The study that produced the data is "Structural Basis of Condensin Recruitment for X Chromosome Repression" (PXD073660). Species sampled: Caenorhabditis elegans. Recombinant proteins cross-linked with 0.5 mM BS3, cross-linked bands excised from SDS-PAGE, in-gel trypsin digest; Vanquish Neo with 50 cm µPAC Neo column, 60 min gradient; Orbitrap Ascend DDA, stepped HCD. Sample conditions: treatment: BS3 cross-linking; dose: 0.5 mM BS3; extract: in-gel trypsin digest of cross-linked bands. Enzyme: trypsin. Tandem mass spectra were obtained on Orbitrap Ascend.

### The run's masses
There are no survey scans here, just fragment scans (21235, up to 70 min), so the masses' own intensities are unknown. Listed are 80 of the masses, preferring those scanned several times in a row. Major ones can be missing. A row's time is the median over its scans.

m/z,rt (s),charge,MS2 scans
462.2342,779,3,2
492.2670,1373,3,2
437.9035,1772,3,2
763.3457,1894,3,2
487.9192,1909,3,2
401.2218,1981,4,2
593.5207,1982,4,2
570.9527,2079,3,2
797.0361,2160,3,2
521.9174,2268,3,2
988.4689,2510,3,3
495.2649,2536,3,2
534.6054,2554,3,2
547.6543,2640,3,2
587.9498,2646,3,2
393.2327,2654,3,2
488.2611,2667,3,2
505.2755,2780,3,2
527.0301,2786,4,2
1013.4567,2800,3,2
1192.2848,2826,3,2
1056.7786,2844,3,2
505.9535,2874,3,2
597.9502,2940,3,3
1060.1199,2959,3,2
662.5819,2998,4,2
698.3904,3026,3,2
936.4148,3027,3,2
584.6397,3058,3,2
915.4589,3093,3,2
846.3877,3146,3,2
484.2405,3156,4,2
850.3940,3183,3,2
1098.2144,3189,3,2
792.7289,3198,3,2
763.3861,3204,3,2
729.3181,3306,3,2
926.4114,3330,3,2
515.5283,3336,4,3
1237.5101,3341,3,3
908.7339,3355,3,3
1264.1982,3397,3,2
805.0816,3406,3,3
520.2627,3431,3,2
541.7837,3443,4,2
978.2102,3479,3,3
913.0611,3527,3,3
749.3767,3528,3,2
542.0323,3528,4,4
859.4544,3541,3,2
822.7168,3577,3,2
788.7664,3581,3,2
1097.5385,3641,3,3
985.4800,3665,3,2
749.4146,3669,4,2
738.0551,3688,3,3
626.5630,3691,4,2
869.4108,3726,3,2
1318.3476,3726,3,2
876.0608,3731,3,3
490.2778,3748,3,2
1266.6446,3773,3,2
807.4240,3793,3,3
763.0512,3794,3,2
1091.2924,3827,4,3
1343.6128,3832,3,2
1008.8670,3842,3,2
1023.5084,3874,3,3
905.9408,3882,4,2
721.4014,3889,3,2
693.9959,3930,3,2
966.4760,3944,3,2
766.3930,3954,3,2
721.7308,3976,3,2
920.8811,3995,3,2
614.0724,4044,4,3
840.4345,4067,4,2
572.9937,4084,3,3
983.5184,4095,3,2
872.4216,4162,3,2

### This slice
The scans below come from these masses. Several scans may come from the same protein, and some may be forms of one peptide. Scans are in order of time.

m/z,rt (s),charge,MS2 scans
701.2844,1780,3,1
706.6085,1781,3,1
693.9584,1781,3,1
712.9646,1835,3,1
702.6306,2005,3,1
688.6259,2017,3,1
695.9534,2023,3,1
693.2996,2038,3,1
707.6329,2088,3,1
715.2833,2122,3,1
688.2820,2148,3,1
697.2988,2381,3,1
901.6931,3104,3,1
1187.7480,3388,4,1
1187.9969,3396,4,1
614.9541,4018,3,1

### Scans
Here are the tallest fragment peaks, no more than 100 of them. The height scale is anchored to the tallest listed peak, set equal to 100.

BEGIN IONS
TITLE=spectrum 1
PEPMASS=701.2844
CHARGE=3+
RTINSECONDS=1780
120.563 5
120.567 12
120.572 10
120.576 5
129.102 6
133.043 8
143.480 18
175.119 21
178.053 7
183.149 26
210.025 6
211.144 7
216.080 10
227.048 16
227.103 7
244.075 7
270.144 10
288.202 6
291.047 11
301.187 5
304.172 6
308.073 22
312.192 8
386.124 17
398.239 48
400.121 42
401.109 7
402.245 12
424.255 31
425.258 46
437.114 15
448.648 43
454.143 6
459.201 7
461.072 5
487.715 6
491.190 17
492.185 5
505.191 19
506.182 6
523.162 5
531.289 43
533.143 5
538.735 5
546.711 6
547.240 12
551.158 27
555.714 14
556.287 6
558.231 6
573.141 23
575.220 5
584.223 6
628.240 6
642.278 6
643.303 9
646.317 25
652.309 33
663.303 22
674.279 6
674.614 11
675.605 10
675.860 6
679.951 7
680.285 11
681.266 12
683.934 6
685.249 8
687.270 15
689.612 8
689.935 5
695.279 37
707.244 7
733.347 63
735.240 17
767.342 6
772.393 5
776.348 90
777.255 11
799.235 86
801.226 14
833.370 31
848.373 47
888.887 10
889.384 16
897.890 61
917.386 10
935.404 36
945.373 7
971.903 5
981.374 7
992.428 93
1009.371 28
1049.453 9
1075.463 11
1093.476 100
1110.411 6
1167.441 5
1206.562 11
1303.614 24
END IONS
Interpreted peaks: y1 = 175.119 | y2 = 288.202 | y3 = 402.245 | y4 = 531.289 | y5 = 646.317 | y6 = 733.347 | y7 = 848.373 | y8 = 935.404 | y9 = 992.428 | y10 = 1093.476 | y10(2+) = 547.240 | y11 = 1206.562 | y12 = 1303.614 | y12(2+) = 652.309 | y14(2+) = 776.348 | y15(2+) = 833.370 | y16(2+) = 897.890 | b2 = 308.073 | b3 = 437.114 | b4 = 551.158 | b6 = 799.235 | b8 = 1009.371 | b9 = 1110.411 | b10 = 1167.441 | y8-H2O(2+) = 459.201 | y9-H2O(2+) = 487.715 | y10-H2O = 1075.463 | y12-H2O(2+) = 643.303 | y14-H2O(2+) = 767.342 | y16-H2O(2+) = 888.887 | y16-NH3(2+) = 889.384 | b2-CH4SO = 244.075 | b4-H2O = 533.143 | b6-CH4SO = 735.240 | b8-CH4SO = 945.373 | a1 = 133.043 | a4 = 523.162 | a8 = 981.374 | precursor-CH4SO(3+) = 679.951 | precursor-H2O(3+) = 695.279 | internal PI-CO = 183.149 | internal PI = 211.144 | internal PIT = 312.192 | precursor-CH4SO(3+) iso1 = 680.285
Proposed peptides:
- C(+57.02)M(+15.99)ENPEPITGSDSDENLR + a sodium ion in place of a proton (+21.982 Da) (site open), probability 90%

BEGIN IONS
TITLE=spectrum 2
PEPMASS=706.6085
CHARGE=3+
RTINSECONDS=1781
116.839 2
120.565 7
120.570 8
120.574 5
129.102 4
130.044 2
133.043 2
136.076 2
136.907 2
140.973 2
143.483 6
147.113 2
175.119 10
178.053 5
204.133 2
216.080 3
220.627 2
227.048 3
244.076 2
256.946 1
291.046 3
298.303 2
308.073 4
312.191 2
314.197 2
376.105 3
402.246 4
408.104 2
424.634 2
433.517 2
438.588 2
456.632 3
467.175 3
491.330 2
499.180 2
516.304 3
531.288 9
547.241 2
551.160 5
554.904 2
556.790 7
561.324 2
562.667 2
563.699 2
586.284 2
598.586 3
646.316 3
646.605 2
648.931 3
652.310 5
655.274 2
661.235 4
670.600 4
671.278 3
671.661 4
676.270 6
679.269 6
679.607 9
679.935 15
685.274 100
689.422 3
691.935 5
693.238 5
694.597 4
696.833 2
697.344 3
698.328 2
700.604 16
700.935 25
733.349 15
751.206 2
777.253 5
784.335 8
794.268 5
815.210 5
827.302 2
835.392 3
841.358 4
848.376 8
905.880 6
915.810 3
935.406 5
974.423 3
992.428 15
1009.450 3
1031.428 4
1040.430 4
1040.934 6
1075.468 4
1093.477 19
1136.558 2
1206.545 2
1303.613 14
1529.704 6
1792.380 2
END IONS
Compared with scan 1, the neutral mass is about 15.97 Da heavier. Shared peaks include that scan's y6, y7, y8, y9, y10, y10(2+), y12 and y12(2+). Shifted by that mass, divided by the ion's charge: that scan's b6 to 815.210, y14(2+) to 784.335, y15(2+) to 841.358, y16(2+) to 905.880.
Interpreted peaks: y1 = 175.119 | y3 = 402.246 | y4 = 531.288 | y5 = 646.316 | y6 = 733.349 | y7 = 848.376 | y8 = 935.406 | y9 = 992.428 | y10 = 1093.477 | y10(2+) = 547.241 | y12 = 1303.613 | y12(2+) = 652.310 | y14(2+) = 784.335 | y15(2+) = 841.358 | y16(2+) = 905.880 | b2 = 308.073 | b4 = 551.160 | b6 = 815.210 | y9-H2O = 974.423 | y10-H2O = 1075.468 | b2-CH4SO = 244.076 | a1 = 133.043 | precursor-CH4SO(3+) = 685.274 | precursor-H2O(3+) = 700.604 | precursor-NH3(3+) = 700.935 | internal PIT = 312.191
Proposed peptides:
- C(+57.02)M(+15.99)ENPEPITGSDSDENLR with a potassium ion in place of a proton (+37.956 Da); the site is not settled, probability 90%

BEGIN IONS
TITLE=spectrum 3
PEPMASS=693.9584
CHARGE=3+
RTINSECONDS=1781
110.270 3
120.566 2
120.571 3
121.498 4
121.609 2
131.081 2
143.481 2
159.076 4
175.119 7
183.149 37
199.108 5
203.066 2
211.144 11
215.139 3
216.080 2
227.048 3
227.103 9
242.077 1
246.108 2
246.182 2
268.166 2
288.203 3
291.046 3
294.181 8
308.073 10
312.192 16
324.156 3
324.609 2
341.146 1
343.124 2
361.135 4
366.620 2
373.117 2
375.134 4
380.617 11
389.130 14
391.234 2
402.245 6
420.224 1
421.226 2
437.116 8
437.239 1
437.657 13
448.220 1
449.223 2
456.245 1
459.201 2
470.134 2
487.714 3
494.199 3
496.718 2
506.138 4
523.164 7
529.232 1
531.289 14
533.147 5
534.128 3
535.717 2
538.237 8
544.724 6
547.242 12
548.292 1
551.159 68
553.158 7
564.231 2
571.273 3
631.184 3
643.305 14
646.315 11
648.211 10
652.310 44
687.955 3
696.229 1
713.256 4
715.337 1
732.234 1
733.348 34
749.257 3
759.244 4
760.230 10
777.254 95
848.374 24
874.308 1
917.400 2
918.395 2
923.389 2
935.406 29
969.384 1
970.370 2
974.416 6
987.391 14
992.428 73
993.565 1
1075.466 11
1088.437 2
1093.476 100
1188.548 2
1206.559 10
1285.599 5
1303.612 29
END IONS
Relative to scan 1, this peptide measures about 21.98 Da lighter. The peaks in common include that scan's y7, y8, y9, y10, y10(2+), y11, y12 and y12(2+). Shifted by that mass: that scan's b6 to 777.254, b8 to 987.391, b9 to 1088.437.
Interpreted peaks: y1 = 175.119 | y2 = 288.203 | y3 = 402.245 | y4 = 531.289 | y5 = 646.315 | y6 = 733.348 | y7 = 848.374 | y8 = 935.406 | y9 = 992.428 | y9(2+) = 496.718 | y10 = 1093.476 | y10(2+) = 547.242 | y11 = 1206.559 | y12 = 1303.612 | y12(2+) = 652.310 | b2 = 308.073 | b3 = 437.116 | b4 = 551.159 | b5 = 648.211 | b6 = 777.254 | b7 = 874.308 | b8 = 987.391 | b9 = 1088.437 | y6-H2O = 715.337 | y8-H2O = 917.400 | y8-H2O(2+) = 459.201 | y9-H2O = 974.416 | y9-H2O(2+) = 487.714 | y10-H2O = 1075.466 | y10-H2O(2+) = 538.237 | y11-H2O = 1188.548 | y12-H2O = 1285.599 | y12-H2O(2+) = 643.305 | b3-CH4SO = 373.117 | b4-H2O = 533.147 | b4-NH3 = 534.128 | b5-NH3 = 631.184 | b6-CH4SO = 713.256 | b6-H2O = 759.244 | b6-NH3 = 760.230 | b8-CH4SO = 923.389 | b8-H2O = 969.384 | b8-NH3 = 970.370 | a4 = 523.164 | a6 = 749.257 | precursor-H2O(3+) = 687.955 | internal TG-CO = 131.081 | internal TG = 159.076 | internal PI-CO = 183.149 | internal PE-CO = 199.108 | internal SD = 203.066 | internal PI = 211.144 | internal IT = 215.139 | internal PE = 227.103 | internal TGS = 246.108 | internal PIT-H2O = 294.181 | internal PIT = 312.192 | internal PEP = 324.156 | internal ENP = 341.146 | internal TGSD = 361.135 | internal PEPI = 437.239 | internal PITGS = 456.245 | internal PITGSD = 571.273 | y8-H2O iso1 = 918.395
Proposed peptides:
- C(+57.02)M(+15.99)ENPEPITGSDSDENLR, probability 99%

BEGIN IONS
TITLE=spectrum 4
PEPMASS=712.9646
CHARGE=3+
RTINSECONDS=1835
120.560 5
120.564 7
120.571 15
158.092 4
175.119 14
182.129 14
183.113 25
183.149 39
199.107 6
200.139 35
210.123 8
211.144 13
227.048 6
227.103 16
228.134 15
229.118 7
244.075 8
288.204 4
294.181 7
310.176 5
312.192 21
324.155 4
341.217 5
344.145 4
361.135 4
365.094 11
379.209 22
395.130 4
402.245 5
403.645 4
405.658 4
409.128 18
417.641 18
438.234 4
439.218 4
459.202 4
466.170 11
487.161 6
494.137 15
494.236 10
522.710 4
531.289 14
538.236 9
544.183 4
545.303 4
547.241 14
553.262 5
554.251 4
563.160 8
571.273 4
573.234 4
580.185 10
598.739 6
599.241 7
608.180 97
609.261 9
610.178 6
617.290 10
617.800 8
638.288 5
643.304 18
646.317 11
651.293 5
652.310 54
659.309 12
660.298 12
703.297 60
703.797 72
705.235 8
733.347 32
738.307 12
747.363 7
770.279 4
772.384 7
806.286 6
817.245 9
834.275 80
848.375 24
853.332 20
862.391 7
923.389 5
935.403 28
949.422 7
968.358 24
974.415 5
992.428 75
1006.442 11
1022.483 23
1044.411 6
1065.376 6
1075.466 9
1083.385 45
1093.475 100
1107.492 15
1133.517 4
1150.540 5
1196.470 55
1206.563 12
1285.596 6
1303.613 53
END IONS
Relative to scan 3, this peptide measures about 57.02 Da heavier. Recurring here: that scan's y7, y8, y9, y10, y10(2+), y11, y12 and y12(2+). Shifted by that mass: that scan's b2 to 365.094, b3 to 494.137, b4 to 608.180, b5 to 705.235, b6 to 834.275.
Interpreted peaks: y1 = 175.119 | y2 = 288.204 | y3 = 402.245 | y4 = 531.289 | y5 = 646.317 | y6 = 733.347 | y7 = 848.375 | y8 = 935.403 | y9 = 992.428 | y10 = 1093.475 | y10(2+) = 547.241 | y11 = 1206.563 | y12 = 1303.613 | y12(2+) = 652.310 | b2 = 365.094 | b3 = 494.137 | b4 = 608.180 | b5 = 705.235 | b6 = 834.275 | b8 = 1044.411 | y1-NH3 = 158.092 | y8-H2O(2+) = 459.202 | y9-H2O = 974.415 | y10-H2O = 1075.466 | y10-H2O(2+) = 538.236 | y12-H2O = 1285.596 | y12-H2O(2+) = 643.304 | b4-CH4SO = 544.183 | b6-CH4SO = 770.279 | b6-NH3 = 817.245 | a4 = 580.185 | a6 = 806.286 | internal PI-CO = 183.149 | internal PE-CO = 199.107 | internal NL-CO = 200.139 | internal PI = 211.144 | internal PE = 227.103 | internal NL = 228.134 | internal PIT-H2O = 294.181 | internal PIT = 312.192 | internal PEP = 324.155 | internal TGSD = 361.135 | internal PITGSD = 571.273
Proposed peptides:
- (+57.02)-C(+57.02)M(+15.99)ENPEPITGSDSDENLR, probability 75%
- C(+57.02)M(+15.99)E(+57.02)NPEPITGSDSDENLR, probability 15%
Too few site-determining ions to place the modification firmly.

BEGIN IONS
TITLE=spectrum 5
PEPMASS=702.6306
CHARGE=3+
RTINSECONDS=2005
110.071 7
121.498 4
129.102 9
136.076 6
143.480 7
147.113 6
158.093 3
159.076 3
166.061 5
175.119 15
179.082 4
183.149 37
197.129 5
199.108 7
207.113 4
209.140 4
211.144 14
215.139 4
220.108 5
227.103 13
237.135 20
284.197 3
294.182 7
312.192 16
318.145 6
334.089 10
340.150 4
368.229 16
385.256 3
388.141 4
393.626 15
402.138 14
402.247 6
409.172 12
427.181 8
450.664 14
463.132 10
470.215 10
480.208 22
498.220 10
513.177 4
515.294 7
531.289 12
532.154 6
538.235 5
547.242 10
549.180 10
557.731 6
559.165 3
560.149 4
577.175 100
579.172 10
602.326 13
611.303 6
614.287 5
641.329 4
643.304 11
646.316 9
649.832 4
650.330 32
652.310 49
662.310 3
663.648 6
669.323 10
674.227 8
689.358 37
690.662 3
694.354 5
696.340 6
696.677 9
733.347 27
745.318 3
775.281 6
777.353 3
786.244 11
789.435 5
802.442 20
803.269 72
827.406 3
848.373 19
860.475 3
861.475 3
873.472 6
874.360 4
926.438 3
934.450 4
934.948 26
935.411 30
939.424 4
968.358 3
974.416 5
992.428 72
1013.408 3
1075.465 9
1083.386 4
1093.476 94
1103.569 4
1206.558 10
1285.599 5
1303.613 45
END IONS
Against scan 3, this peptide measures about 26.02 Da heavier. Recurring here: scan 3's y7, y8, y9, y10, y10(2+), y11, y12 and y12(2+). Moved by the same mass: that scan's b2 to 334.089, b3 to 463.132, b4 to 577.175, b5 to 674.227, b6 to 803.269.
Interpreted peaks: y1 = 175.119 | y3 = 402.247 | y4 = 531.289 | y5 = 646.316 | y6 = 733.347 | y7 = 848.373 | y8 = 935.411 | y9 = 992.428 | y10 = 1093.476 | y10(2+) = 547.242 | y11 = 1206.558 | y12 = 1303.613 | y12(2+) = 652.310 | b2 = 334.089 | b3 = 463.132 | b4 = 577.175 | b5 = 674.227 | b6 = 803.269 | b8 = 1013.408 | y1-NH3 = 158.093 | y9-H2O = 974.416 | y10-H2O = 1075.465 | y10-H2O(2+) = 538.235 | y12-H2O = 1285.599 | y12-H2O(2+) = 643.304 | b4-CH4SO = 513.177 | b4-H2O = 559.165 | b4-NH3 = 560.149 | b6-NH3 = 786.244 | a4 = 549.180 | internal TG = 159.076 | internal PI-CO = 183.149 | internal IT-H2O = 197.129 | internal PE-CO = 199.108 | internal PI = 211.144 | internal IT = 215.139 | internal PE = 227.103 | internal PIT-H2O = 294.182 | internal PIT = 312.192
Proposed peptides:
- (+26.02)-C(+57.02)M(+15.99)ENPEPITGSDSDENLR, probability 85%

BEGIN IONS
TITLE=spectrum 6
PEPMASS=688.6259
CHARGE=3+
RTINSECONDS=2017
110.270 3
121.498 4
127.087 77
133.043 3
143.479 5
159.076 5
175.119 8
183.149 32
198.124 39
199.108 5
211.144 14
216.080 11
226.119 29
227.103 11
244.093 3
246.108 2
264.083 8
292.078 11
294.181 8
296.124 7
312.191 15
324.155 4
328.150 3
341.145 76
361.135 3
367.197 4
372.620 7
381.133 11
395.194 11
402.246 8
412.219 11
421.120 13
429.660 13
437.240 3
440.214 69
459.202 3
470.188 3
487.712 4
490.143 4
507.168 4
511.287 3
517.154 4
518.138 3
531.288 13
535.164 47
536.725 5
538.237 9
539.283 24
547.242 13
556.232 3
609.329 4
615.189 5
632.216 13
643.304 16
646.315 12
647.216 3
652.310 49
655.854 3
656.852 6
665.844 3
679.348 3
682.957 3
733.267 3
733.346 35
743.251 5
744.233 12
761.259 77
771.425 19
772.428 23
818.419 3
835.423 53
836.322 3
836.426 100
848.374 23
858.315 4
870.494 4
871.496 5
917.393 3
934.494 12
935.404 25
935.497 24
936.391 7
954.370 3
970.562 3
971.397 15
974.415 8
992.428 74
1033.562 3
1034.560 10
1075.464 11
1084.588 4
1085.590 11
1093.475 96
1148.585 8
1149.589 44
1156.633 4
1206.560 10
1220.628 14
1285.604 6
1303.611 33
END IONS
Compared with scan 3, this peptide measures about 16.00 Da lighter. Recurring here: scan 3's y7, y8, y9, y10, y10(2+), y11, y12 and y12(2+). Moved by the same mass: that scan's b2 to 292.078, b3 to 421.120, b4 to 535.164, b5 to 632.216, b6 to 761.259.
Interpreted peaks: y1 = 175.119 | y3 = 402.246 | y4 = 531.288 | y5 = 646.315 | y6 = 733.346 | y7 = 848.374 | y8 = 935.404 | y9 = 992.428 | y10 = 1093.475 | y10(2+) = 547.242 | y11 = 1206.560 | y12 = 1303.611 | y12(2+) = 652.310 | b2 = 292.078 | b3 = 421.120 | b4 = 535.164 | b5 = 632.216 | b6 = 761.259 | b7 = 858.315 | b8 = 971.397 | y8-H2O = 917.393 | y8-H2O(2+) = 459.202 | y9-H2O = 974.415 | y9-H2O(2+) = 487.712 | y10-H2O = 1075.464 | y10-H2O(2+) = 538.237 | y12-H2O = 1285.604 | y12-H2O(2+) = 643.304 | b4-H2O = 517.154 | b4-NH3 = 518.138 | b5-NH3 = 615.189 | b6-H2O = 743.251 | b6-NH3 = 744.233 | b8-NH3 = 954.370 | a1 = 133.043 | a2 = 264.083 | a4 = 507.168 | a6 = 733.267 | precursor-NH3(3+) = 682.957 | internal TG = 159.076 | internal PI-CO = 183.149 | internal PE-CO = 199.108 | internal PI = 211.144 | internal PE = 227.103 | internal EN = 244.093 | internal TGS = 246.108 | internal PIT-H2O = 294.181 | internal PIT = 312.191 | internal PEP = 324.155 | internal ENP = 341.145 | internal TGSD = 361.135 | internal PEPI = 437.240 | internal ENPE = 470.188
Proposed peptides:
- C(+57.02)MENPEPITGSDSDENLR, probability 99%

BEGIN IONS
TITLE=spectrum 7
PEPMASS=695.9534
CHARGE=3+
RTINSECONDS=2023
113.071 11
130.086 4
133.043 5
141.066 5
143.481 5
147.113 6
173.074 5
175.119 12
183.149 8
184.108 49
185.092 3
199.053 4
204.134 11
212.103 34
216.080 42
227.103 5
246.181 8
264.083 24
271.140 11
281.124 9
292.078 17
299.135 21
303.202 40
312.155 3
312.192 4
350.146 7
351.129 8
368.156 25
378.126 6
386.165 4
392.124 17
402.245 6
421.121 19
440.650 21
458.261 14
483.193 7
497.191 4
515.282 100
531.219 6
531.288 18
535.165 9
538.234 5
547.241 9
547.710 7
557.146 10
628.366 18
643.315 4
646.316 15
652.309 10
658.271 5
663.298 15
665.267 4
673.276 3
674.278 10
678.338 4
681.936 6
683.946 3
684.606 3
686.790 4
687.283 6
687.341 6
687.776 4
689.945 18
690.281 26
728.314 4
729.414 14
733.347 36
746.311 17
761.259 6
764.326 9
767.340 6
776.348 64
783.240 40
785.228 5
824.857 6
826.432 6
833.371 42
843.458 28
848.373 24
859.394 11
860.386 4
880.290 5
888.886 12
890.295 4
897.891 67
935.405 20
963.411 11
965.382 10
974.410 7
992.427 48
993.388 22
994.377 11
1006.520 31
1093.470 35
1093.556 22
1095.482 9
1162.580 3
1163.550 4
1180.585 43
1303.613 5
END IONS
Against scan 1, the neutral mass is about 15.99 Da lighter. Shared peaks include that scan's y9, y10, y10(2+), y12, y12(2+), y14(2+), y15(2+) and y16(2+). Shifted by that mass: scan 1's b2 to 292.078, b3 to 421.121, b4 to 535.165, b6 to 783.240.
Interpreted peaks: y1 = 175.119 | y3 = 402.245 | y4 = 531.288 | y5 = 646.316 | y6 = 733.347 | y7 = 848.373 | y8 = 935.405 | y9 = 992.427 | y10 = 1093.470 | y10(2+) = 547.241 | y12 = 1303.613 | y12(2+) = 652.309 | y14(2+) = 776.348 | y15(2+) = 833.371 | y16(2+) = 897.891 | y17(2+) = 963.411 | b2 = 292.078 | b3 = 421.121 | b4 = 535.165 | b6 = 783.240 | b7 = 880.290 | y9-H2O = 974.410 | y10-H2O(2+) = 538.234 | y14-H2O(2+) = 767.340 | y15-NH3(2+) = 824.857 | y16-H2O(2+) = 888.886 | a1 = 133.043 | a2 = 264.083 | precursor-H2O(3+) = 689.945 | precursor-NH3(3+) = 690.281 | internal NP-CO = 184.108 | internal NP = 212.103 | internal PIT = 312.192
Proposed peptides:
- C(+57.02)MENPEPITGSDSDENLR with a sodium ion in place of a proton (+21.982 Da) (unlocalised), probability 90%

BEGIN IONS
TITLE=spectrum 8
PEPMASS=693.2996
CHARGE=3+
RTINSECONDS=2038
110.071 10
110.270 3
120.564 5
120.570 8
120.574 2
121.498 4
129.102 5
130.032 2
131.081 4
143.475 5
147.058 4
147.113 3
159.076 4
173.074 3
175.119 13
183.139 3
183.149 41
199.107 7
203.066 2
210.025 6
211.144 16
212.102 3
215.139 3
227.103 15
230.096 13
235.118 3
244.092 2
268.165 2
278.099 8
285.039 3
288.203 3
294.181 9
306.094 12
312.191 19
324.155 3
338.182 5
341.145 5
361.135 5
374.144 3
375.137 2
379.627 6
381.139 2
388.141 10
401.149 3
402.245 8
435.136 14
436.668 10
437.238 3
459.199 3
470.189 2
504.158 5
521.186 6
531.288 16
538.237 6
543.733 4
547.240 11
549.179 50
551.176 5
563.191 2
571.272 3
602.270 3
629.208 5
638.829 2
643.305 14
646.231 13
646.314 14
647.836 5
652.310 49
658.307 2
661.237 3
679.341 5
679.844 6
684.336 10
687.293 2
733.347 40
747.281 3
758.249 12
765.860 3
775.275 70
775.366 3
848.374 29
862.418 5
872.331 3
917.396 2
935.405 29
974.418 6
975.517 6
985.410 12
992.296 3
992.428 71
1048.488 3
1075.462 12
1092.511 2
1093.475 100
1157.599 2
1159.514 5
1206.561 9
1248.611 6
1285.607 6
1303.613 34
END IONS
Relative to scan 6, the neutral mass is about 14.02 Da heavier. The peaks in common include scan 6's y7, y8, y9, y10, y10(2+), y11, y12 and y12(2+). Shifted by that mass: scan 6's b2 to 306.094, b3 to 435.136, b4 to 549.179, b5 to 646.231, b6 to 775.275.
Interpreted peaks: y1 = 175.119 | y2 = 288.203 | y3 = 402.245 | y4 = 531.288 | y5 = 646.314 | y6 = 733.347 | y7 = 848.374 | y8 = 935.405 | y9 = 992.428 | y10 = 1093.475 | y10(2+) = 547.240 | y11 = 1206.561 | y12 = 1303.613 | y12(2+) = 652.310 | b2 = 306.094 | b3 = 435.136 | b4 = 549.179 | b5 = 646.231 | b6 = 775.275 | b7 = 872.331 | b8 = 985.410 | y8-H2O = 917.396 | y8-H2O(2+) = 459.199 | y9-H2O = 974.418 | y10-H2O = 1075.462 | y10-H2O(2+) = 538.237 | y12-H2O = 1285.607 | y12-H2O(2+) = 643.305 | b5-NH3 = 629.208 | b6-NH3 = 758.249 | a1 = 147.058 | a2 = 278.099 | a4 = 521.186 | a6 = 747.281 | precursor-H2O(3+) = 687.293 | internal TG-CO = 131.081 | internal TG = 159.076 | internal PI-CO = 183.149 | internal PE-CO = 199.107 | internal SD = 203.066 | internal PI = 211.144 | internal NP = 212.102 | internal IT = 215.139 | internal PE = 227.103 | internal EN = 244.092 | internal PIT-H2O = 294.181 | internal PIT = 312.191 | internal PEP = 324.155 | internal ENP = 341.145 | internal TGSD = 361.135 | internal PEPI = 437.238 | internal ENPE = 470.189 | internal PITGSD = 571.272
Proposed peptides:
- C(+71.04)MENPEPITGSDSDENLR, probability 75%

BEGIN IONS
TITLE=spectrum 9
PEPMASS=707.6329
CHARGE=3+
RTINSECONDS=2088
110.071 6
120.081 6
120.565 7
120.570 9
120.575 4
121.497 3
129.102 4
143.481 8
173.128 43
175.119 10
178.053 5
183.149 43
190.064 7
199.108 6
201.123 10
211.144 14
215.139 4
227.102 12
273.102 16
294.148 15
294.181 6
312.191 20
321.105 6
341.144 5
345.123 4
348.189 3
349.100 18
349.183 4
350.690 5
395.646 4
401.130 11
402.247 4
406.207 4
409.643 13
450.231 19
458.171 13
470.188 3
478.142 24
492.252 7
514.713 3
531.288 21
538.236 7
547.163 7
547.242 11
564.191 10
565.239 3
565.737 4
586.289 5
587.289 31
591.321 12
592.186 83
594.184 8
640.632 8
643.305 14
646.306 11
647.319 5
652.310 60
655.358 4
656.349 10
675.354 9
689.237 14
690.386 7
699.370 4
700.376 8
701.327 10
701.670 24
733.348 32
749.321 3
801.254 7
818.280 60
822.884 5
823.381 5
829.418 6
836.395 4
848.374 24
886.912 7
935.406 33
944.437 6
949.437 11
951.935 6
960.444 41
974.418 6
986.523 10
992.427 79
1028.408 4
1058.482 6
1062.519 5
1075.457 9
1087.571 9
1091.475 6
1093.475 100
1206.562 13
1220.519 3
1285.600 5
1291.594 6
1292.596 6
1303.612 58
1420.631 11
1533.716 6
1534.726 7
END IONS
Against scan 6, the neutral mass is about 57.02 Da heavier. The peaks in common include that scan's y7, y8, y9, y10, y10(2+), y11, y12 and y12(2+). Moved by the same mass: scan 6's b2 to 349.100, b3 to 478.142, b4 to 592.186, b5 to 689.237, b6 to 818.280.
Interpreted peaks: y1 = 175.119 | y3 = 402.247 | y4 = 531.288 | y6 = 733.348 | y7 = 848.374 | y8 = 935.406 | y9 = 992.427 | y10 = 1093.475 | y10(2+) = 547.242 | y11 = 1206.562 | y12 = 1303.612 | y12(2+) = 652.310 | b2 = 349.100 | b3 = 478.142 | b4 = 592.186 | b5 = 689.237 | b6 = 818.280 | b8 = 1028.408 | y9-H2O = 974.418 | y10-H2O = 1075.457 | y10-H2O(2+) = 538.236 | y12-H2O = 1285.600 | y12-H2O(2+) = 643.305 | b6-NH3 = 801.254 | a1 = 190.064 | a2 = 321.105 | a4 = 564.191 | internal PI-CO = 183.149 | internal PE-CO = 199.108 | internal PI = 211.144 | internal IT = 215.139 | internal PE = 227.102 | internal PIT-H2O = 294.181 | internal PIT = 312.191 | internal ENP = 341.144 | internal ENPE = 470.188
Proposed peptides:
- (+57.02)-C(+57.02)MENPEPITGSDSDENLR, probability 55%
- C(+57.02)M(+57.02)ENPEPITGSDSDENLR, probability 20%
Too few site-determining ions to place the modification firmly.

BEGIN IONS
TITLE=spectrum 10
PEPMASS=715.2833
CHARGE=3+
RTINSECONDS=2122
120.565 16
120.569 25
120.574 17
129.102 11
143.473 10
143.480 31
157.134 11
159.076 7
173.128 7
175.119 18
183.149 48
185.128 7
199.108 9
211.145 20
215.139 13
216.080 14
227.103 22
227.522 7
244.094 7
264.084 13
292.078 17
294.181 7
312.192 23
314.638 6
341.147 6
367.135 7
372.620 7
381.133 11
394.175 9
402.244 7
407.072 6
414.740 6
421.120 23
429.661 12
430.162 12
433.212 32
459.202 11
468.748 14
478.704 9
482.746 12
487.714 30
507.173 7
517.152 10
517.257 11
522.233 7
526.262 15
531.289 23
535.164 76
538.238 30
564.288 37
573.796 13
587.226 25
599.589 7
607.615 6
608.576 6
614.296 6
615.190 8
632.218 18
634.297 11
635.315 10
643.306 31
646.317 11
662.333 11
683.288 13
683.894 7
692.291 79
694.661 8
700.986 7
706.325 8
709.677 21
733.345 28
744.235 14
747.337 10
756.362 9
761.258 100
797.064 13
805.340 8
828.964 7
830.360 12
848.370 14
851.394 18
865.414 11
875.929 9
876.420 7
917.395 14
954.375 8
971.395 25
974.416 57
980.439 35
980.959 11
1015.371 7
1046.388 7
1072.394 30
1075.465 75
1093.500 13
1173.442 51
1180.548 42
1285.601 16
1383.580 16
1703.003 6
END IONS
Relative to scan 6, this peptide measures about 79.97 Da heavier. Shared peaks include scan 6's b6, b8, y1, y3, y4, y5, y6 and y7. Moved by the same mass, divided by the ion's charge: that scan's y8 to 1015.371, y9 to 1072.394, y10 to 1173.442, y10(2+) to 587.226, y12 to 1383.580.
Interpreted peaks: y1 = 175.119 | y3 = 402.244 | y4 = 531.289 | y5 = 646.317 | y6 = 733.345 | y7 = 848.370 | y8 = 1015.371 | y9 = 1072.394 | y10 = 1173.442 | y10(2+) = 587.226 | y12 = 1383.580 | y12(2+) = 692.291 | y14(2+) = 805.340 | b2 = 292.078 | b3 = 421.120 | b4 = 535.164 | b5 = 632.218 | b6 = 761.258 | b8 = 971.395 | y7-H2O = 830.360 | y8-H3PO4 = 917.395 | y8-H3PO4(2+) = 459.202 | y9-H3PO4 = 974.416 | y9-H3PO4(2+) = 487.714 | y10-H3PO4 = 1075.465 | y10-H3PO4(2+) = 538.238 | y12-H3PO4 = 1285.601 | y12-H3PO4(2+) = 643.306 | y12-H2O(2+) = 683.288 | b4-H2O = 517.152 | b5-NH3 = 615.190 | b6-NH3 = 744.235 | b8-NH3 = 954.375 | a2 = 264.084 | internal TG = 159.076 | internal PI-CO = 183.149 | internal PE-CO = 199.108 | internal PI = 211.145 | internal IT = 215.139 | internal PE = 227.103 | internal EN = 244.094 | internal PIT-H2O = 294.181 | internal PIT = 312.192 | internal ENP = 341.147
Proposed peptides:
- C(+57.02)MENPEPITGS(+79.97)DSDENLR, probability 98%

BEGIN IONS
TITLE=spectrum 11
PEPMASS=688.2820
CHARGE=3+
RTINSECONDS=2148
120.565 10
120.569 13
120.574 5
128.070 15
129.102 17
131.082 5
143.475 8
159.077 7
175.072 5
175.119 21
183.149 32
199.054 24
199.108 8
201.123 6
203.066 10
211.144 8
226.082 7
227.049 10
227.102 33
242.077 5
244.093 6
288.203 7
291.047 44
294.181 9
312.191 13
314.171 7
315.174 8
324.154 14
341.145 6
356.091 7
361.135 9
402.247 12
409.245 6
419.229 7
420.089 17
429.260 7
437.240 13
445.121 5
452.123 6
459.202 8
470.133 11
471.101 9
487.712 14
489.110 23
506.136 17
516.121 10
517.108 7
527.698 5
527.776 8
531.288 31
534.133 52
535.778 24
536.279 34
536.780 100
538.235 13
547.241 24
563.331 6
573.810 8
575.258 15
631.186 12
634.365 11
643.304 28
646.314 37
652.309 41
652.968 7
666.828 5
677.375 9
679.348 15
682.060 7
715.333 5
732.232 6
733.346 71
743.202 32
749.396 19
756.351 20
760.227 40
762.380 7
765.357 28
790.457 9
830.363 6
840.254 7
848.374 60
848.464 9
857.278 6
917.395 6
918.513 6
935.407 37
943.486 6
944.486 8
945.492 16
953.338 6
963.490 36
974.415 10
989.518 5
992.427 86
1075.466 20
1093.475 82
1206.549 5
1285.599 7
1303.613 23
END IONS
Relative to scan 3, this peptide measures about 17.03 Da lighter. Recurring here: scan 3's y7, y8, y9, y10, y10(2+), y11, y12 and y12(2+). Shifted by that mass: that scan's b2 to 291.047, b3 to 420.089, b4 to 534.133, b5 to 631.186, b6 to 760.227.
Interpreted peaks: y1 = 175.119 | y2 = 288.203 | y3 = 402.247 | y4 = 531.288 | y5 = 646.314 | y6 = 733.346 | y7 = 848.374 | y8 = 935.407 | y9 = 992.427 | y10 = 1093.475 | y10(2+) = 547.241 | y11 = 1206.549 | y12 = 1303.613 | y12(2+) = 652.309 | y14(2+) = 765.357 | b2 = 291.047 | b3 = 420.089 | b4 = 534.133 | b5 = 631.186 | b6 = 760.227 | b7 = 857.278 | y6-H2O = 715.333 | y7-H2O = 830.363 | y8-H2O = 917.395 | y8-H2O(2+) = 459.202 | y9-H2O = 974.415 | y9-H2O(2+) = 487.712 | y10-H2O = 1075.466 | y10-H2O(2+) = 538.235 | y12-H2O = 1285.599 | y12-H2O(2+) = 643.304 | y14-H2O(2+) = 756.351 | b2-CH4SO = 227.049 | b3-CH4SO = 356.091 | b4-CH4SO = 470.133 | b4-H2O = 516.121 | b4-NH3 = 517.108 | b6-NH3 = 743.202 | b7-NH3 = 840.254 | b8-NH3 = 953.338 | a4 = 506.136 | a6 = 732.232 | internal TG-CO = 131.082 | internal TG = 159.077 | internal SD-CO = 175.072 | internal PI-CO = 183.149 | internal PE-CO = 199.108 | internal SD = 203.066 | internal PI = 211.144 | internal EN-H2O = 226.082 | internal PE = 227.102 | internal EN = 244.093 | internal PIT-H2O = 294.181 | internal PIT = 312.191 | internal PEP = 324.154 | internal ENP = 341.145 | internal TGSD = 361.135 | internal PEPI = 437.240
Proposed peptides:
- C(+39.99)M(+15.99)ENPEPITGSDSDENLR, probability 90%

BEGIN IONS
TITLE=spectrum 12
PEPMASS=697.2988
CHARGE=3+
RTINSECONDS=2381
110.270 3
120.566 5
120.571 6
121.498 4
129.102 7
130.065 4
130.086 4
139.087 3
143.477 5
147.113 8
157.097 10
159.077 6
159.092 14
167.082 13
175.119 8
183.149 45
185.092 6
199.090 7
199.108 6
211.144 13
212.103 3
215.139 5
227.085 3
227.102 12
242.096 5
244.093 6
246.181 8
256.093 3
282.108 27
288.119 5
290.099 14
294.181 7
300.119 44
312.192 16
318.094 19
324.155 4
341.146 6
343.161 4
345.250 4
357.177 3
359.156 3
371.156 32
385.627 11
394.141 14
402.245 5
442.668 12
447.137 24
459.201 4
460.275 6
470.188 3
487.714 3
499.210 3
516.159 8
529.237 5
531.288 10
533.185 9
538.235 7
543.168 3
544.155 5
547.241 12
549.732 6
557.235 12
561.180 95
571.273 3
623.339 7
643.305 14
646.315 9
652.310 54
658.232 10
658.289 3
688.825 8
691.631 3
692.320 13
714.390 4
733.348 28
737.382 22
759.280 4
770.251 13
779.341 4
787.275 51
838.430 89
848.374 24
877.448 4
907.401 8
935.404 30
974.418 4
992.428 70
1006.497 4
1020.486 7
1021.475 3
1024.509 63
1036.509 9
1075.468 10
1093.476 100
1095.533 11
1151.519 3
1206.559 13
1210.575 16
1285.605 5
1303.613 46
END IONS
Against scan 5, the neutral mass is about 16.00 Da lighter. Shared peaks include scan 5's y7, y8, y9, y10, y10(2+), y11, y12 and y12(2+). Moved by the same mass: that scan's b2 to 318.094, b3 to 447.137, b4 to 561.180, b5 to 658.232, b6 to 787.275.
Interpreted peaks: y1 = 175.119 | y3 = 402.245 | y4 = 531.288 | y5 = 646.315 | y6 = 733.348 | y7 = 848.374 | y8 = 935.404 | y9 = 992.428 | y10 = 1093.476 | y10(2+) = 547.241 | y11 = 1206.559 | y12 = 1303.613 | y12(2+) = 652.310 | b2 = 318.094 | b3 = 447.137 | b4 = 561.180 | b5 = 658.232 | b6 = 787.275 | y8-H2O(2+) = 459.201 | y9-H2O = 974.418 | y9-H2O(2+) = 487.714 | y10-H2O = 1075.468 | y10-H2O(2+) = 538.235 | y12-H2O = 1285.605 | y12-H2O(2+) = 643.305 | b4-H2O = 543.168 | b4-NH3 = 544.155 | b6-NH3 = 770.251 | a2 = 290.099 | a4 = 533.185 | a6 = 759.280 | internal TG = 159.077 | internal PI-CO = 183.149 | internal PE-CO = 199.108 | internal PI = 211.144 | internal NP = 212.103 | internal IT = 215.139 | internal PE = 227.102 | internal EN = 244.093 | internal PIT-H2O = 294.181 | internal PIT = 312.192 | internal PEP = 324.155 | internal ENP = 341.146 | internal ENL = 357.177 | internal ENPE = 470.188 | internal PITGSD = 571.273
Proposed peptides:
- (+26.02)-C(+57.02)MENPEPITGSDSDENLR, probability 65%

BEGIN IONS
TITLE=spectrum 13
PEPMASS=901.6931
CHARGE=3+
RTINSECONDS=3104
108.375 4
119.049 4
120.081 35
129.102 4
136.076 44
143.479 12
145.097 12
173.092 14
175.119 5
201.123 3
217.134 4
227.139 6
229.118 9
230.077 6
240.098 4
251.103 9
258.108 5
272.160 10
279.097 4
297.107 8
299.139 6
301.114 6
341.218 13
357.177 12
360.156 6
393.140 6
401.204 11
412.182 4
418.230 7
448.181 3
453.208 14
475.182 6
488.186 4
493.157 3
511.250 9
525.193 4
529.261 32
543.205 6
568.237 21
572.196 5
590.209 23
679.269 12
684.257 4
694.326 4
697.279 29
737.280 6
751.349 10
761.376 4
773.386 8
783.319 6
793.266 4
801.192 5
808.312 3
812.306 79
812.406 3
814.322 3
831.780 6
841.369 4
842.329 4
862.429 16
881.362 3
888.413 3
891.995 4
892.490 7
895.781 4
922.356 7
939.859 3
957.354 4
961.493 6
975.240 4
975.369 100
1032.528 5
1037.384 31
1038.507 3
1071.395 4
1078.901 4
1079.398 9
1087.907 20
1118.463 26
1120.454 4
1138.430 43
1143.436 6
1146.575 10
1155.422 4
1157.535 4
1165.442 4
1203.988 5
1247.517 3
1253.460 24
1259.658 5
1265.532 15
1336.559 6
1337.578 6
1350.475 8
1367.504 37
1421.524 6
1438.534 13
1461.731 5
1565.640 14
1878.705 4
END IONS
Interpreted peaks: y2 = 297.107 | y3 = 453.208 | y4 = 568.237 | y5 = 697.279 | y6 = 812.306 | y7 = 975.369 | y7(2+) = 488.186 | y8 = 1138.430 | y9 = 1253.460 | y10 = 1367.504 | y10(2+) = 684.257 | y11 = 1438.534 | y17(2+) = 1087.907 | b2 = 173.092 | b3 = 272.160 | b4 = 401.204 | b5 = 529.261 | b7 = 773.386 | b8 = 888.413 | b10 = 1118.463 | b11 = 1265.532 | b12 = 1336.559 | b14 = 1565.640 | b20(2+) = 1203.988 | y2-H2O = 279.097 | y5-H2O = 679.269 | y7-H2O = 957.354 | y10-NH3 = 1350.475 | y11-NH3 = 1421.524 | y17-H2O(2+) = 1078.901 | y17-NH3(2+) = 1079.398 | y18-NH3(2+) = 1143.436 | b5-H2O = 511.250 | b11-H2O = 1247.517 | a2 = 145.097 | internal VE-CO = 201.123 | internal VE = 229.118 | internal ND = 230.077 | internal EQ-H2O = 240.098 | internal EQ = 258.108 | internal AND = 301.114 | internal VEQ = 357.177 | internal PFD = 360.156 | internal NDY = 393.140 | internal DFAN = 448.181 | internal PFDD = 475.182 | internal FDDD = 493.157 | internal PFDDD = 590.209 | internal PFDDDF = 737.280 | imm(F) = 120.081 | imm(Y) = 136.076
Proposed peptides:
- TAVEQPFDDDFANDYYDEDRYD, probability 99%

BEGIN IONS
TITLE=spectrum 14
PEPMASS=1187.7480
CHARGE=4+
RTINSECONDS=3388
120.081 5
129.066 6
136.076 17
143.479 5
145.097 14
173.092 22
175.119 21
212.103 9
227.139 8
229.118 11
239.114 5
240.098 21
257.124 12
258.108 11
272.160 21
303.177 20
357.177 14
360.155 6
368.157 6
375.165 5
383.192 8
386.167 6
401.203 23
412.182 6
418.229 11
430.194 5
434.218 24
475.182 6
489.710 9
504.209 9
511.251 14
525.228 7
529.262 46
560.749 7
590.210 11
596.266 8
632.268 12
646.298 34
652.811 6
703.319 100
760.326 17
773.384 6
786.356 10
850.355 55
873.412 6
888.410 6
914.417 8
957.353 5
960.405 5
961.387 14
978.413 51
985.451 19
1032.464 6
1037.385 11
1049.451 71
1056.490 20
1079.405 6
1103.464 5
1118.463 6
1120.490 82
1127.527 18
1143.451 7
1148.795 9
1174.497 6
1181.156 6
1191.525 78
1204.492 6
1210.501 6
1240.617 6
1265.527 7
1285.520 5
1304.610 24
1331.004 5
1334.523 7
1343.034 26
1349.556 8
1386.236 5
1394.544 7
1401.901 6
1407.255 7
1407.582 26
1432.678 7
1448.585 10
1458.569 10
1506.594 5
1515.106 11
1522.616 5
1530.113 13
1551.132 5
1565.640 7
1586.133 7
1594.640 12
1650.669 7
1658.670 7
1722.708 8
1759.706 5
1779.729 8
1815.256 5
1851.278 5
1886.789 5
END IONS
Compared with scan 13, this peptide measures about 2044.91 Da heavier. Shared peaks include that scan's b3, b4, b5, b7, b8, b10, b11 and b14.
Interpreted peaks: y1 = 175.119 | y2 = 303.177 | y3 = 434.218 | y5 = 646.298 | y6 = 703.319 | y7 = 850.355 | y8 = 978.413 | y8(2+) = 489.710 | y9 = 1049.451 | y9(2+) = 525.228 | y10 = 1120.490 | y10(2+) = 560.749 | y11 = 1191.525 | y11(2+) = 596.266 | y12 = 1304.610 | y12(2+) = 652.811 | y13 = 1432.678 | y18(2+) = 1032.464 | y35(3+) = 1407.255 | b2 = 173.092 | b3 = 272.160 | b4 = 401.203 | b5 = 529.262 | b7 = 773.384 | b8 = 888.410 | b10 = 1118.463 | b11 = 1265.527 | b14 = 1565.640 | b21(2+) = 1285.520 | b22(2+) = 1343.034 | b24(2+) = 1448.585 | b25(2+) = 1530.113 | b26(2+) = 1594.640 | b27(2+) = 1658.670 | y7-CH4SO = 786.356 | y8-CH4SO = 914.417 | y8-H2O = 960.405 | y8-NH3 = 961.387 | y9-CH4SO = 985.451 | y10-CH4SO = 1056.490 | y10-NH3 = 1103.464 | y11-CH4SO = 1127.527 | y11-NH3 = 1174.497 | y12-CH4SO = 1240.617 | b4-H2O = 383.192 | b5-H2O = 511.251 | b22-NH3(2+) = 1334.523 | a2 = 145.097 | internal PN = 212.103 | internal VE = 229.118 | internal EQ-H2O = 240.098 | internal QQ = 257.124 | internal EQ = 258.108 | internal VEQ = 357.177 | internal PFD = 360.155 | internal EQQ-H2O = 368.157 | internal PNY = 375.165 | internal EQQ = 386.167 | internal PFDD = 475.182 | internal PNYE = 504.209 | internal PFDDD = 590.210 | internal PNYEQ = 632.268 | internal PNYEQQ = 760.326 | imm(F) = 120.081 | imm(Y) = 136.076 | y35(3+) iso1 = 1407.582
Proposed peptides:
- TAVEQPFDDDFANDYYDEDRYDPNYEQQLAAAQM(+15.99)GPDMQR, probability 99%

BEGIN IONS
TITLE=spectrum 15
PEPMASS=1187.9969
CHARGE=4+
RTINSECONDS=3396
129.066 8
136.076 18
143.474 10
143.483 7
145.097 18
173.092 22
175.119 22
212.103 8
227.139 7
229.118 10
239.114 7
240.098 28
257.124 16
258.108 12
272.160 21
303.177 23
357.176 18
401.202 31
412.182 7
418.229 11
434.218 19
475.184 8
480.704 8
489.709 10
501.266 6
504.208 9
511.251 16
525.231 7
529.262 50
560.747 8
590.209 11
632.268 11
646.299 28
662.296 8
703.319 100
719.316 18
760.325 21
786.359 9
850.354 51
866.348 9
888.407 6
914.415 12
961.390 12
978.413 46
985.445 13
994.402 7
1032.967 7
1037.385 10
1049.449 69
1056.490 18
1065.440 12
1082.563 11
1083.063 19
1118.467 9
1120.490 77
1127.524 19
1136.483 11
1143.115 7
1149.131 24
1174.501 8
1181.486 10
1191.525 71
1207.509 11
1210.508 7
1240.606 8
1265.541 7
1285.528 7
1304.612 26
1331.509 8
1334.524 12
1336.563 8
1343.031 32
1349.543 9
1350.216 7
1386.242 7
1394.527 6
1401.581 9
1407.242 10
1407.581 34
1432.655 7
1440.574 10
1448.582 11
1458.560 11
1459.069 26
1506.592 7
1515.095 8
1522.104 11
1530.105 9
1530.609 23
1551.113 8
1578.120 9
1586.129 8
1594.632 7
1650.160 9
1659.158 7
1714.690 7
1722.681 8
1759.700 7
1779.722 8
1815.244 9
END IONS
Relative to scan 14, this peptide measures about 1.00 Da heavier. Recurring here: scan 14's y8(2+), y9, y9(2+), y10, y10(2+), y11, y12 and y13. Moved by the same mass, divided by the ion's charge: that scan's b27(2+) to 1659.158, y18(2+) to 1032.967, y35(3+) to 1407.581.
Interpreted peaks: y1 = 175.119 | y2 = 303.177 | y3 = 434.218 | y5 = 646.299 | y6 = 703.319 | y7 = 850.354 | y8 = 978.413 | y8(2+) = 489.709 | y9 = 1049.449 | y9(2+) = 525.231 | y10 = 1120.490 | y10(2+) = 560.747 | y11 = 1191.525 | y12 = 1304.612 | y13 = 1432.655 | y18(2+) = 1032.967 | y35(3+) = 1407.581 | b2 = 173.092 | b3 = 272.160 | b4 = 401.202 | b5 = 529.262 | b8 = 888.407 | b10 = 1118.467 | b11 = 1265.541 | b12 = 1336.563 | b21(2+) = 1285.528 | b22(2+) = 1343.031 | b24(2+) = 1448.582 | b25(2+) = 1530.105 | b26(2+) = 1594.632 | b27(2+) = 1659.158 | b29(2+) = 1779.722 | b30(2+) = 1815.244 | y7-CH4SO = 786.359 | y8-CH4SO = 914.415 | y8-NH3 = 961.390 | y8-H2O(2+) = 480.704 | y10-CH4SO = 1056.490 | y11-CH4SO = 1127.524 | y11-NH3 = 1174.501 | y12-CH4SO = 1240.606 | b5-H2O = 511.251 | b22-NH3(2+) = 1334.524 | b26-NH3(2+) = 1586.129 | a2 = 145.097 | a5 = 501.266 | internal PN = 212.103 | internal VE = 229.118 | internal EQ-H2O = 240.098 | internal EQ = 258.108 | internal VEQ = 357.176 | internal PFDD = 475.184 | internal PNYE = 504.208 | internal PFDDD = 590.209 | imm(Y) = 136.076 | b25(2+) iso1 = 1530.609
Proposed peptides:
- TAVEQPFDDDFANDYYDEDRYDPNYEQ(+0.98)QLAAAQM(+15.99)GPDMQR, probability 50%
- TAVEQPFDDDFANDYYDEDRYDPN(+0.98)YEQQLAAAQM(+15.99)GPDMQR, probability 15%
- TAVEQPFDDDFANDYYDEDRYDPNYEQQLAAAQM(+15.99)GPDMQR via the M+1 peak, probability 15%
- TAVEQPFDDDFANDYYDEDRYDPNYEQQ(+0.98)LAAAQM(+15.99)GPDMQR, probability 5%

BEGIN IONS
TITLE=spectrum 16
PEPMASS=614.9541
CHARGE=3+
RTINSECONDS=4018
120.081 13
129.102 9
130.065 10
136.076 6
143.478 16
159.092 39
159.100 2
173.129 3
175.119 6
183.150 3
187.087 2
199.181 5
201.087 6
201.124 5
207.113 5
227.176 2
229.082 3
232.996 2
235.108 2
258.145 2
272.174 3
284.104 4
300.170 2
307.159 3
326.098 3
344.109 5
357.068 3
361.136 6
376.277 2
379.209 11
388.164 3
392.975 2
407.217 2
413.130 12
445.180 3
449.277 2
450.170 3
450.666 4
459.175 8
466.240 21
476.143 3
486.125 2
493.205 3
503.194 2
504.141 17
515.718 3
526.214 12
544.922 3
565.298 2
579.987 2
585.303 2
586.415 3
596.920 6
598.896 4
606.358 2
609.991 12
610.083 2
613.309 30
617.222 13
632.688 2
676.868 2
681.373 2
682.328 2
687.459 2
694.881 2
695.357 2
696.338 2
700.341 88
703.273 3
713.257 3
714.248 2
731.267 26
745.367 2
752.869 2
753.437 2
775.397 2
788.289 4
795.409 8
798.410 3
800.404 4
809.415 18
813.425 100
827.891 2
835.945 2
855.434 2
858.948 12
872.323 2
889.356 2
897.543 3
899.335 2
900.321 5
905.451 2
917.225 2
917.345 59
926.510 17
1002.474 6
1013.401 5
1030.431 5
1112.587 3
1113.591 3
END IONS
Interpreted peaks: y1 = 175.119 | y3 = 379.209 | y4 = 466.240 | y5 = 613.309 | y5(2+) = 307.159 | y6 = 700.341 | y7 = 813.425 | y7(2+) = 407.217 | y8 = 926.510 | y9 = 1112.587 | b2 = 229.082 | b3 = 344.109 | b4 = 504.141 | b5 = 617.222 | b6 = 731.267 | b7 = 917.345 | b8 = 1030.431 | y6-H2O = 682.328 | y7-H2O = 795.409 | b3-H2O = 326.098 | b4-H2O = 486.125 | b6-H2O = 713.257 | b7-H2O = 899.335 | b7-NH3 = 900.321 | b8-NH3 = 1013.401 | a2 = 201.087 | a4 = 476.143 | a6 = 703.273 | a7 = 889.356 | internal LS-CO = 173.129 | internal LL-CO = 199.181 | internal LS = 201.124 | internal SF-CO = 207.113 | internal LL = 227.176 | internal SF = 235.108 | internal WL-CO = 272.174 | internal WL = 300.170 | internal C(+57.02)LN = 388.164 | internal DC(+57.02)LN = 503.194 | imm(F) = 120.081 | imm(W) = 159.092 | y9 iso1 = 1113.591
Proposed peptides:
- (+26.02)-DSDC(+57.02)LNWLLSFSGFR, probability 80%

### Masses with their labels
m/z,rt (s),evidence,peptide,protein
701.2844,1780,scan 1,C(+57.02)M(+15.99)ENPEPITGSDSDENLR with a sodium ion in place of a proton (+21.982 Da) (unlocalised),dpy-26
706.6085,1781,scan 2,C(+57.02)M(+15.99)ENPEPITGSDSDENLR with a potassium ion in place of a proton (+37.956 Da); the site is not settled,dpy-26
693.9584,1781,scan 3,C(+57.02)M(+15.99)ENPEPITGSDSDENLR,dpy-26
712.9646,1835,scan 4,(+57.02)-C(+57.02)M(+15.99)ENPEPITGSDSDENLR (site uncertain),dpy-26
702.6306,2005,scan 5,(+26.02)-C(+57.02)M(+15.99)ENPEPITGSDSDENLR,dpy-26
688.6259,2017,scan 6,C(+57.02)MENPEPITGSDSDENLR,dpy-26
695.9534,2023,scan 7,C(+57.02)MENPEPITGSDSDENLR with a sodium ion in place of a proton (+21.982 Da) (unlocalised),dpy-26
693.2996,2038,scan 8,C(+71.04)MENPEPITGSDSDENLR (uncertain),"dpy-26, if the peptide is right"
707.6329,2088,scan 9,(+57.02)-C(+57.02)MENPEPITGSDSDENLR (uncertain),"dpy-26, if the peptide is right"
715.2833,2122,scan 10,C(+57.02)MENPEPITGS(+79.97)DSDENLR,dpy-26
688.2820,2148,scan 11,C(+39.99)M(+15.99)ENPEPITGSDSDENLR,dpy-26
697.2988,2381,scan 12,(+26.02)-C(+57.02)MENPEPITGSDSDENLR (uncertain),"dpy-26, if the peptide is right"
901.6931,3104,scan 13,TAVEQPFDDDFANDYYDEDRYD,dpy-26
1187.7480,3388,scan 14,TAVEQPFDDDFANDYYDEDRYDPNYEQQLAAAQM(+15.99)GPDMQR,dpy-26
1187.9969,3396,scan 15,TAVEQPFDDDFANDYYDEDRYDPNYEQ(+0.98)QLAAAQM(+15.99)GPDMQR (modification uncertain),dpy-26
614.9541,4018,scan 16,(+26.02)-DSDC(+57.02)LNWLLSFSGFR (uncertain),"dpy-26, if the peptide is right"

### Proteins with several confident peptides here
- Scans 1, 2, 3, 4, 5, 6, 7, 10, 11, 13, 14 and 15: 3 peptides of Condensin complex subunit dpy-26 (dpy-26, G5EGE9). These scans cover residues 900-957 of its 1263 residues. Scans 8, 9, 12 and 16 may belong here too.